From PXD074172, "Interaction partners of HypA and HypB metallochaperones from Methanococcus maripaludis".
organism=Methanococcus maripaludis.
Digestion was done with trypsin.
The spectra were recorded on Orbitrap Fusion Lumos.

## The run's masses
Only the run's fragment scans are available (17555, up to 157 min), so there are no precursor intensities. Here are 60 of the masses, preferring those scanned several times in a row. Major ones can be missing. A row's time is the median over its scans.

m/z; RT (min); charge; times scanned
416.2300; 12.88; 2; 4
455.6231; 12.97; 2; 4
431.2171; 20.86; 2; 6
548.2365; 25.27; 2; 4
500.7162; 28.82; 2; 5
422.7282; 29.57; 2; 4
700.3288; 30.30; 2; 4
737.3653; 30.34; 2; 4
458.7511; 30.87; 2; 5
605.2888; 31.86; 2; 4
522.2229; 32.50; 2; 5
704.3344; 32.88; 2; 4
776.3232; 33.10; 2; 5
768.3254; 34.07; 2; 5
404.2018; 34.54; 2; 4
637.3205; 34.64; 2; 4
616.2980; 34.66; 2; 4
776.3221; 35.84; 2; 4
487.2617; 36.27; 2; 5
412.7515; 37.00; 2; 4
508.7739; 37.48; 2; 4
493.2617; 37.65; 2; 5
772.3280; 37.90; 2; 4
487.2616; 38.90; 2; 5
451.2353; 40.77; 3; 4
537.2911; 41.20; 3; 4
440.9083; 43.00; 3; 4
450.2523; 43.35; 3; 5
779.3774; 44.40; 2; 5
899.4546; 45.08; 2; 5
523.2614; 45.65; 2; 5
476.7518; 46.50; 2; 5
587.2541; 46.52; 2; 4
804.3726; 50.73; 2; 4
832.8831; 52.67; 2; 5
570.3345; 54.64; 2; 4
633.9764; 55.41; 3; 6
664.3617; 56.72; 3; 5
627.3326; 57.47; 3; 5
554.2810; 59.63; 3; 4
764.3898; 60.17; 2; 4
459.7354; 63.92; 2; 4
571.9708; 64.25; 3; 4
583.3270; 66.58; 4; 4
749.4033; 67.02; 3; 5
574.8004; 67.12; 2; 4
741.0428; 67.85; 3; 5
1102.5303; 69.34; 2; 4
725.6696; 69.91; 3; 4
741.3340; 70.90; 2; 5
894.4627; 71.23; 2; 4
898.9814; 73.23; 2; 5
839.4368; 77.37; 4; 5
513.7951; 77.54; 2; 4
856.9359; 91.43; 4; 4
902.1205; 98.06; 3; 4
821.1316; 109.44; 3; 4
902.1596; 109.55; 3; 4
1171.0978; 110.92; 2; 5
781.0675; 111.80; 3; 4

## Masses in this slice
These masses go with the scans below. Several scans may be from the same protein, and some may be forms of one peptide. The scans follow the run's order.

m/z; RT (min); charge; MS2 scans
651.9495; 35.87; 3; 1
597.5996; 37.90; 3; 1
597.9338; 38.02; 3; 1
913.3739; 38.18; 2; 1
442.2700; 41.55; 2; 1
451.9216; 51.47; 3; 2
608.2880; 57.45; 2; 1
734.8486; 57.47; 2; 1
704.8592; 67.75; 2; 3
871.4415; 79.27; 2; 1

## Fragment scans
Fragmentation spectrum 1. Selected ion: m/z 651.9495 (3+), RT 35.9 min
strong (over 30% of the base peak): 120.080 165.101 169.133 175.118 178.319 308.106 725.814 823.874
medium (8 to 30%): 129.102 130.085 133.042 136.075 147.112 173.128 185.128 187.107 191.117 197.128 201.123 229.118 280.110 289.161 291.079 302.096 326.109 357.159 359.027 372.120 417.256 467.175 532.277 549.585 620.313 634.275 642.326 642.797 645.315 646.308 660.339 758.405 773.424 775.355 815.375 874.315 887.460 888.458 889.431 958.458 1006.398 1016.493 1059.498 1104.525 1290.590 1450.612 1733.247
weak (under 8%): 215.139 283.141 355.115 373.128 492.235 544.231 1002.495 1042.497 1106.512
Likeliest peptide: FC[Carbamidomethyl]PVC[Carbamidomethyl]GESEDIQDNRK (confidence 99%)
From: DNA-directed RNA polymerase subunit beta (rpoB_1, A0A2L1CBX1)
Ions assigned: 147.112: y1; 417.256: y3; 660.339: y5; 773.424: y6; 888.458: y7; 1104.525: y9; 1290.590: y11; 1450.612: y12; 725.814: y12++; 823.874: y14++; 549.585: y14+++; 308.106: b2; 129.102: y1-H2O; 130.085: y1-NH3; 642.326: y5-H2O; 280.110: a2; 357.159: internal C[Carbamidomethyl]PV; 120.080: imm(F); 133.042: imm(C(cam))

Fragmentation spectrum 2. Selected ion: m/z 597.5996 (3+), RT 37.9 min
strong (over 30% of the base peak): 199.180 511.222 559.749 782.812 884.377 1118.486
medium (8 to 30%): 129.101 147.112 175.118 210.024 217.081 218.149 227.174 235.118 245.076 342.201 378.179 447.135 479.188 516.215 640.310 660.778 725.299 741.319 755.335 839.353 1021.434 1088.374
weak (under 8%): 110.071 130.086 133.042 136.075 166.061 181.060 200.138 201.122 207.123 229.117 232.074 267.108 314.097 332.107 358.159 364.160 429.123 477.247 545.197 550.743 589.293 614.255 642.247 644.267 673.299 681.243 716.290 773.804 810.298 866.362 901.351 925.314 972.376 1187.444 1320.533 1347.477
Likeliest peptide: LLDESDPHEDYVC[Carbamidomethyl]AK (confidence 99%)
From: DNA-directed RNA polymerase subunit beta (rpoB_1, A0A2L1CBX1)
Ions assigned: 147.112: y1; 218.149: y2; 378.179: y3; 477.247: y4; 640.310: y5; 755.335: y6; 884.377: y7; 1021.434: y8; 511.222: y8++; 1118.486: y9; 559.749: y9++; 660.778: y11++; 725.299: y12++; 782.812: y13++; 839.353: y14++; 227.174: b2; 342.201: b3; 673.299: b6; 129.101: y1-H2O; 130.086: y1-NH3; 200.138: y2-H2O; 201.122: y2-NH3; 866.362: y7-H2O; 550.743: y9-H2O++; 716.290: y12-H2O++; 773.804: y13-H2O++; 199.180: a2; 207.123: internal PH-CO; 217.081: internal ES; 229.117: internal LD; 232.074: internal C[Carbamidomethyl]A; 235.118: internal PH; 245.076: internal DE; 267.108: internal HE; 314.097: internal DES-H2O; 332.107: internal DES; 358.159: internal LDE; 364.160: internal PHE; 447.135: internal DESD; 479.188: internal DPHE; 545.197: internal HEDY; 642.247: internal PHEDY; 741.319: internal PHEDYV; 110.071: imm(H); 133.042: imm(C(cam)); 136.075: imm(Y)

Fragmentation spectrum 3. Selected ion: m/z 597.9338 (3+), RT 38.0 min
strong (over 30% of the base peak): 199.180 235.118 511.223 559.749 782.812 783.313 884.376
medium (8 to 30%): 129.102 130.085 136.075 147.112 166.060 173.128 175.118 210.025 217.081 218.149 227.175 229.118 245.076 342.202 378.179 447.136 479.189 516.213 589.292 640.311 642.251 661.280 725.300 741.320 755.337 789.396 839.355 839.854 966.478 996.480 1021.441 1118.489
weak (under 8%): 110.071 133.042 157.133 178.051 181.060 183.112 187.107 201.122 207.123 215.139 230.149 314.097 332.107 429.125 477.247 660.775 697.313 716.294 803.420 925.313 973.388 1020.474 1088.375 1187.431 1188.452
Likeliest peptide: LLDESDPHEDYVC[Carbamidomethyl]AK via the M+1 peak (confidence 99%)
From: DNA-directed RNA polymerase subunit beta (rpoB_1, A0A2L1CBX1)
Ions assigned: 147.112: y1; 218.149: y2; 378.179: y3; 477.247: y4; 640.311: y5; 755.337: y6; 884.376: y7; 1021.441: y8; 511.223: y8++; 1118.489: y9; 559.749: y9++; 660.775: y11++; 725.300: y12++; 782.812: y13++; 839.355: y14++; 227.175: b2; 342.202: b3; 129.102: y1-H2O; 130.085: y1-NH3; 201.122: y2-NH3; 716.294: y12-H2O++; 199.180: a2; 207.123: internal PH-CO; 217.081: internal ES; 229.118: internal LD; 235.118: internal PH; 245.076: internal DE; 314.097: internal DES-H2O; 332.107: internal DES; 447.136: internal DESD; 479.189: internal DPHE; 642.251: internal PHEDY; 741.320: internal PHEDYV; 110.071: imm(H); 133.042: imm(C(cam)); 136.075: imm(Y); 661.280: y11++ isotope; 783.313: y13++ isotope; 839.854: y14++ isotope

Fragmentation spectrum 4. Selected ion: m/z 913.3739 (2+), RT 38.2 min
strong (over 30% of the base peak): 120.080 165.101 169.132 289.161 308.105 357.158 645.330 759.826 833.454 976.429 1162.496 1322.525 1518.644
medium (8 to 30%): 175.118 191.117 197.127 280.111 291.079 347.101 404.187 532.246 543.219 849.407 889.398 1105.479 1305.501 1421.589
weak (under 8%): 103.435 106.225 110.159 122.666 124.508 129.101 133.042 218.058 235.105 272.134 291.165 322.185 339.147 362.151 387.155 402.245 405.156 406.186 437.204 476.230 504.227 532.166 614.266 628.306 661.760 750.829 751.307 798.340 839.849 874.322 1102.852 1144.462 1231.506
Compared with scan 1, this peptide measures about 128.09 Da lighter. Shared peaks include scan 1's b2. Moved by the same mass: that scan's y3 to 289.161 (y2 here), y5 to 532.246 (y4 here), y6 to 645.330 (y5 here), y9 to 976.429 (y8 here), y11 to 1162.496 (y10 here).
Likeliest peptide: FC[Carbamidomethyl]PVC[Carbamidomethyl]GESEDIQDNR (confidence 99%)
From: DNA-directed RNA polymerase subunit beta (rpoB_1, A0A2L1CBX1)
Ions assigned: 175.118: y1; 289.161: y2; 404.187: y3; 532.246: y4; 645.330: y5; 889.398: y7; 976.429: y8; 1105.479: y9; 1162.496: y10; 1322.525: y11; 661.760: y11++; 1421.589: y12; 1518.644: y13; 759.826: y13++; 308.105: b2; 405.156: b3; 504.227: b4; 272.134: y2-NH3; 628.306: y5-NH3; 1305.501: y11-NH3; 751.307: y13-NH3++; 280.111: a2; 476.230: a4; 169.132: internal PV-CO; 197.127: internal PV; 218.058: internal C[Carbamidomethyl]G; 347.101: internal C[Carbamidomethyl]GE; 357.158: internal C[Carbamidomethyl]PV; 543.219: internal PVC[Carbamidomethyl]GE; 120.080: imm(F); 133.042: imm(C(cam))

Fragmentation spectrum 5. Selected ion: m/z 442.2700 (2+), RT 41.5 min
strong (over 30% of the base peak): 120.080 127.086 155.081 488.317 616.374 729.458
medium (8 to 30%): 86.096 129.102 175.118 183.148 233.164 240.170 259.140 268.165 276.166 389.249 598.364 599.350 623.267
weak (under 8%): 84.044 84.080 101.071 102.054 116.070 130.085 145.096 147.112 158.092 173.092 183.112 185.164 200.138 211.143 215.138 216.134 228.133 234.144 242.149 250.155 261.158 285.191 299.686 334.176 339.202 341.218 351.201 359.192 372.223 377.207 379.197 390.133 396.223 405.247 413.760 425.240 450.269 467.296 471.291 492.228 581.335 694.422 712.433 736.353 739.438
Likeliest peptide: GPIQVLTR (confidence 99%)
From: DNA-directed RNA polymerase subunit beta (rpoB_1, A0A2L1CBX1)
Ions assigned: 175.118: y1; 276.166: y2; 389.249: y3; 488.317: y4; 616.374: y5; 729.458: y6; 413.760: y7++; 155.081: b2; 268.165: b3; 396.223: b4; 158.092: y1-NH3; 259.140: y2-NH3; 372.223: y3-NH3; 471.291: y4-NH3; 598.364: y5-H2O; 599.350: y5-NH3; 299.686: y5-H2O++; 712.433: y6-NH3; 405.247: y7-NH3++; 250.155: b3-H2O; 379.197: b4-NH3; 127.086: a2; 240.170: a3; 183.148: internal PI-CO; 200.138: internal QV-CO; 211.143: internal PI; 215.138: internal LT; 228.133: internal QV; 242.149: internal IQ; 339.202: internal PIQ; 341.218: internal IQV; 84.044: imm(Q-NH3); 86.096: imm(L/I); 101.071: imm(Q)

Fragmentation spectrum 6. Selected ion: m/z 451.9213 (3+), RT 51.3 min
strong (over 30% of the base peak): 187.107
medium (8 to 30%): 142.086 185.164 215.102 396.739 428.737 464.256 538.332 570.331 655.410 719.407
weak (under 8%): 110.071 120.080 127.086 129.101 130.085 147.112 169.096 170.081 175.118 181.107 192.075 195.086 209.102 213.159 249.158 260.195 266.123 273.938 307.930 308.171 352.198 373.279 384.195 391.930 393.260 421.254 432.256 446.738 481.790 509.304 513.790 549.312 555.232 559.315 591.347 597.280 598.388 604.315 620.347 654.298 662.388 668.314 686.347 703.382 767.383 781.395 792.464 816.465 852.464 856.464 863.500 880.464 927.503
Likeliest peptide: DVLVAHGAAM[Oxidation]LLK (confidence 99%)
From: DNA-directed RNA polymerase subunit beta (rpoB_1, A0A2L1CBX1)
Ions assigned: 147.112: y1; 260.195: y2; 373.279: y3; 591.347: y5; 662.388: y6; 719.407: y7; 856.464: y8; 428.737: y8++; 927.503: y9; 464.256: y9++; 513.790: y10++; 570.331: y11++; 215.102: b2; 129.101: y1-H2O; 130.085: y1-NH3; 598.388: y6-CH4SO; 655.410: y7-CH4SO; 792.464: y8-CH4SO; 396.739: y8-CH4SO++; 863.500: y9-CH4SO; 432.256: y9-CH4SO++; 481.790: y10-CH4SO++; 538.332: y11-CH4SO++; 187.107: a2; 181.107: internal AH-CO; 185.164: internal VL-CO; 195.086: internal HG; 209.102: internal AH; 213.159: internal VL; 266.123: internal AHG; 308.171: internal VAH; 421.254: internal LVAH; 110.071: imm(H)

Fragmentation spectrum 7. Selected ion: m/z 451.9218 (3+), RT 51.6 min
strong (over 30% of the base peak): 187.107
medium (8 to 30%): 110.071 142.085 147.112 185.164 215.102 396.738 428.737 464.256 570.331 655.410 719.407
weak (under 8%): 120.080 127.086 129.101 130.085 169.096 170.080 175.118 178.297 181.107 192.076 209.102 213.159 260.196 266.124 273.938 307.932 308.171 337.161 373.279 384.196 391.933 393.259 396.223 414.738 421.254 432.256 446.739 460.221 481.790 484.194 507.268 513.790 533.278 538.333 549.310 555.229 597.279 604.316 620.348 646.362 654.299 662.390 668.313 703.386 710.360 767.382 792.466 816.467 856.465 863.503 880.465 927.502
Same precursor as scan 6 and at about the same time. Shared peaks include that scan's y6, y7, y8, y8++, y9, y9++, y10++ and y11++.
Likeliest peptide: DVLVAHGAAM[Oxidation]LLK (confidence 99%)
From: DNA-directed RNA polymerase subunit beta (rpoB_1, A0A2L1CBX1)
Ions assigned: 147.112: y1; 260.196: y2; 373.279: y3; 662.390: y6; 719.407: y7; 856.465: y8; 428.737: y8++; 927.502: y9; 464.256: y9++; 513.790: y10++; 570.331: y11++; 215.102: b2; 129.101: y1-H2O; 130.085: y1-NH3; 655.410: y7-CH4SO; 792.466: y8-CH4SO; 396.738: y8-CH4SO++; 863.503: y9-CH4SO; 432.256: y9-CH4SO++; 481.790: y10-CH4SO++; 538.333: y11-CH4SO++; 187.107: a2; 181.107: internal AH-CO; 185.164: internal VL-CO; 209.102: internal AH; 213.159: internal VL; 266.124: internal AHG; 308.171: internal VAH; 337.161: internal AHGA; 421.254: internal LVAH; 110.071: imm(H)

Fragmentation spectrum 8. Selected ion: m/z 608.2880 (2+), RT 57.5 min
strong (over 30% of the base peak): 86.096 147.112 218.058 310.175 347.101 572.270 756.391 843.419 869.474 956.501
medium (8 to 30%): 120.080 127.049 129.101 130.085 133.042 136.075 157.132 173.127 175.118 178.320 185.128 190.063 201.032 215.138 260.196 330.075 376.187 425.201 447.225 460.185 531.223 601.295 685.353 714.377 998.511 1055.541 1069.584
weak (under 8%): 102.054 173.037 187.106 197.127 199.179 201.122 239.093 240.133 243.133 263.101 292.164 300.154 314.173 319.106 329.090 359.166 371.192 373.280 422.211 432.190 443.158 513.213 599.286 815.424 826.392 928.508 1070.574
Likeliest peptide: C[Carbamidomethyl]GEIAIFDYK (confidence 99%)
From: DNA-directed RNA polymerase subunit beta (rpoB_1, A0A2L1CBX1)
Ions assigned: 147.112: y1; 310.175: y2; 425.201: y3; 572.270: y4; 685.353: y5; 756.391: y6; 869.474: y7; 998.511: y8; 1055.541: y9; 218.058: b2; 347.101: b3; 460.185: b4; 531.223: b5; 129.101: y1-H2O; 130.085: y1-NH3; 292.164: y2-H2O; 329.090: b3-H2O; 513.213: b5-H2O; 133.042: a1; 190.063: a2; 319.106: a3; 432.190: a4; 599.286: parent-H2O++; 157.132: internal IA-CO; 185.128: internal IA; 215.138: internal EI-CO; 243.133: internal EI; 263.101: internal FD; 300.154: internal GEI; 314.173: internal EIA; 371.192: internal GEIA; 376.187: internal IFD; 447.225: internal AIFD; 86.096: imm(L/I); 102.054: imm(E); 120.080: imm(F); 136.075: imm(Y)
Likely also present: RSDELLEIIK/2 at m/z 608.35, with 260.196: y2; 359.166: b3; 373.280: y3; 601.295: b5; 714.377: b6; 843.419: b7; 956.501: b8; 1069.584: b9

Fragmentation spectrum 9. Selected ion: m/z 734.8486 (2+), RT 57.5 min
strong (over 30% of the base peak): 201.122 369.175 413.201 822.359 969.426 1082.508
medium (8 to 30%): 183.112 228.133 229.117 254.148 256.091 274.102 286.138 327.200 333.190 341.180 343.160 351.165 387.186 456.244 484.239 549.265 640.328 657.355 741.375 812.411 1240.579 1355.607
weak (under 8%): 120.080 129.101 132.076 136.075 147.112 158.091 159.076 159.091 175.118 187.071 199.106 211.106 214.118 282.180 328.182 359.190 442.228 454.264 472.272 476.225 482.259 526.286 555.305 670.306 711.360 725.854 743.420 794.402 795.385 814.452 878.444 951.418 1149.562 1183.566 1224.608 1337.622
Likeliest peptide: IDGTIFSGESEWK (confidence 99%)
From: DNA-directed RNA polymerase subunit beta (rpoB_1, A0A2L1CBX1)
Ions assigned: 147.112: y1; 333.190: y2; 549.265: y4; 822.359: y7; 969.426: y8; 1082.508: y9; 1183.566: y10; 1240.579: y11; 1355.607: y12; 229.117: b2; 286.138: b3; 387.186: b4; 129.101: y1-H2O; 951.418: y8-H2O; 211.106: b2-H2O; 369.175: b4-H2O; 482.259: b5-H2O; 201.122: a2; 359.190: a4; 159.076: internal GT; 187.071: internal GE; 256.091: internal DGT-H2O; 274.102: internal DGT; 120.080: imm(F); 159.091: imm(W)

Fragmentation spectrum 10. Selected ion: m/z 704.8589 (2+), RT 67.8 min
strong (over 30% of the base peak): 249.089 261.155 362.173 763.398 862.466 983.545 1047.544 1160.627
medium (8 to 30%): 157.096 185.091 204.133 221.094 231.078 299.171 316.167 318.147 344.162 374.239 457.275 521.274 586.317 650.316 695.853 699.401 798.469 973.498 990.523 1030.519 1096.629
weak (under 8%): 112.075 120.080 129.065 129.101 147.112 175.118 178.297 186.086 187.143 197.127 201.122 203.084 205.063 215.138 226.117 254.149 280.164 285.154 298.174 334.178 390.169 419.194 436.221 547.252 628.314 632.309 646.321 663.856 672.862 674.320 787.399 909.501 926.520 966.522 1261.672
Likeliest peptide: M[Oxidation]TIGQVLEM[Oxidation]IGGK (confidence 99%)
From: DNA-directed RNA polymerase subunit beta (rpoB_1, A0A2L1CBX1)
Ions assigned: 147.112: y1; 204.133: y2; 261.155: y3; 374.239: y4; 521.274: y5; 650.316: y6; 763.398: y7; 862.466: y8; 990.523: y9; 1047.544: y10; 1160.627: y11; 1261.672: y12; 249.089: b2; 362.173: b3; 419.194: b4; 547.252: b5; 646.321: b6; 129.101: y1-H2O; 457.275: y5-CH4SO; 586.317: y6-CH4SO; 632.309: y6-H2O; 699.401: y7-CH4SO; 798.469: y8-CH4SO; 926.520: y9-CH4SO; 973.498: y9-NH3; 983.545: y10-CH4SO; 1030.519: y10-NH3; 1096.629: y11-CH4SO; 185.091: b2-CH4SO; 231.078: b2-H2O; 298.174: b3-CH4SO; 344.162: b3-H2O; 628.314: b6-H2O; 221.094: a2; 334.178: a3; 672.862: parent-CH4SO++; 695.853: parent-H2O++; 186.086: internal GQ; 187.143: internal TI-CO; 197.127: internal TI-H2O; 215.138: internal TI; 285.154: internal GQV; 299.171: internal IGQ; 318.147: internal M[Oxidation]IG; 390.169: internal LEM[Oxidation]

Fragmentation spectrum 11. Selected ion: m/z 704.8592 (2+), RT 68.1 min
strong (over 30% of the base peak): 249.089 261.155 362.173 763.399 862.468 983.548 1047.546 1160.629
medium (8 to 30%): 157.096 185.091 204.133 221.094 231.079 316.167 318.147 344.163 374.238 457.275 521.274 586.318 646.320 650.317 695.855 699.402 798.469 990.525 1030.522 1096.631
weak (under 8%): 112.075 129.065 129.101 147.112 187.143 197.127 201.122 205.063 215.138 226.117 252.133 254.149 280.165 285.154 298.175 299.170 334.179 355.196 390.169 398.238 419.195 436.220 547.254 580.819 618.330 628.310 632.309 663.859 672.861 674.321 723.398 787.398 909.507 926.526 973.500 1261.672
Same precursor as scan 10 and at about the same time. The peaks in common include scan 10's y5, y6, y7, y8, y9, y10, y11 and y12.
Likeliest peptide: M[Oxidation]TIGQVLEM[Oxidation]IGGK (confidence 99%)
From: DNA-directed RNA polymerase subunit beta (rpoB_1, A0A2L1CBX1)
Ions assigned: 147.112: y1; 204.133: y2; 261.155: y3; 374.238: y4; 521.274: y5; 650.317: y6; 763.399: y7; 862.468: y8; 990.525: y9; 1047.546: y10; 1160.629: y11; 580.819: y11++; 1261.672: y12; 249.089: b2; 362.173: b3; 419.195: b4; 547.254: b5; 646.320: b6; 129.101: y1-H2O; 457.275: y5-CH4SO; 586.318: y6-CH4SO; 632.309: y6-H2O; 699.402: y7-CH4SO; 798.469: y8-CH4SO; 926.526: y9-CH4SO; 973.500: y9-NH3; 983.548: y10-CH4SO; 1030.522: y10-NH3; 1096.631: y11-CH4SO; 185.091: b2-CH4SO; 231.079: b2-H2O; 298.175: b3-CH4SO; 344.163: b3-H2O; 355.196: b4-CH4SO; 628.310: b6-H2O; 221.094: a2; 334.179: a3; 618.330: a6; 672.861: parent-CH4SO++; 695.855: parent-H2O++; 187.143: internal TI-CO; 197.127: internal TI-H2O; 215.138: internal TI; 285.154: internal GQV; 299.170: internal IGQ; 318.147: internal M[Oxidation]IG; 390.169: internal LEM[Oxidation]; 398.238: internal IGQV

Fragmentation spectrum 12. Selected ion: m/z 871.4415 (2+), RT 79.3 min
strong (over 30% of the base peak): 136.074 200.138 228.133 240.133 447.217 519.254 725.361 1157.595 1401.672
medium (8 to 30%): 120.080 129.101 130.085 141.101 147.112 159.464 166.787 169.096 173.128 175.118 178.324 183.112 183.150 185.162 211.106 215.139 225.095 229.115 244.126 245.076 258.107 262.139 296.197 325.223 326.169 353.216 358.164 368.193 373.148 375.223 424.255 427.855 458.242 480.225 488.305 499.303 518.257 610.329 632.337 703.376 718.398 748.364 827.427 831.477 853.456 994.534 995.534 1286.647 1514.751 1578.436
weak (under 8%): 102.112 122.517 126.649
Likeliest peptide: LNIDEYYLTEILDK (confidence 99%)
From: Uncharacterized protein (MMP0463, Q6M010)
Ions assigned: 147.112: y1; 262.139: y2; 375.223: y3; 488.305: y4; 718.398: y6; 831.477: y7; 994.534: y8; 1157.595: y9; 1286.647: y10; 1401.672: y11; 1514.751: y12; 228.133: b2; 129.101: y1-H2O; 130.085: y1-NH3; 244.126: y2-H2O; 211.106: b2-NH3; 200.138: a2; 136.074: imm(Y)

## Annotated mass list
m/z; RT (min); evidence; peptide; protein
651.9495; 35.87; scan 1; FC[Carbamidomethyl]PVC[Carbamidomethyl]GESEDIQDNRK; DNA-directed RNA polymerase subunit beta (A0A2L1CBX1)
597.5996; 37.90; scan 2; LLDESDPHEDYVC[Carbamidomethyl]AK; DNA-directed RNA polymerase subunit beta (A0A2L1CBX1)
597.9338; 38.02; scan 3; LLDESDPHEDYVC[Carbamidomethyl]AK via the M+1 peak; DNA-directed RNA polymerase subunit beta (A0A2L1CBX1)
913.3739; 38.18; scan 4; FC[Carbamidomethyl]PVC[Carbamidomethyl]GESEDIQDNR; DNA-directed RNA polymerase subunit beta (A0A2L1CBX1)
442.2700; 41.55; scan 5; GPIQVLTR; DNA-directed RNA polymerase subunit beta (A0A2L1CBX1)
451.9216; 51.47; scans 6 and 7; DVLVAHGAAM[Oxidation]LLK; DNA-directed RNA polymerase subunit beta (A0A2L1CBX1)
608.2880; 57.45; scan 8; C[Carbamidomethyl]GEIAIFDYK; DNA-directed RNA polymerase subunit beta (A0A2L1CBX1)
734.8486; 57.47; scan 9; IDGTIFSGESEWK; DNA-directed RNA polymerase subunit beta (A0A2L1CBX1)
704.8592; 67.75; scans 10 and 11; M[Oxidation]TIGQVLEM[Oxidation]IGGK; DNA-directed RNA polymerase subunit beta (A0A2L1CBX1)
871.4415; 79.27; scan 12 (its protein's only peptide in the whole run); LNIDEYYLTEILDK; Uncharacterized protein (Q6M010) (rests on one peptide)

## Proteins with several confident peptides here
- Scans 1, 2, 3, 4, 5, 6, 7, 8, 9, 10 and 11: 8 peptides of DNA-directed RNA polymerase subunit beta (rpoB_1, A0A2L1CBX1). These scans cover residues 405-417, 426-438, 493-500, 520-532, 535-559 and 564-579 of its 611 residues.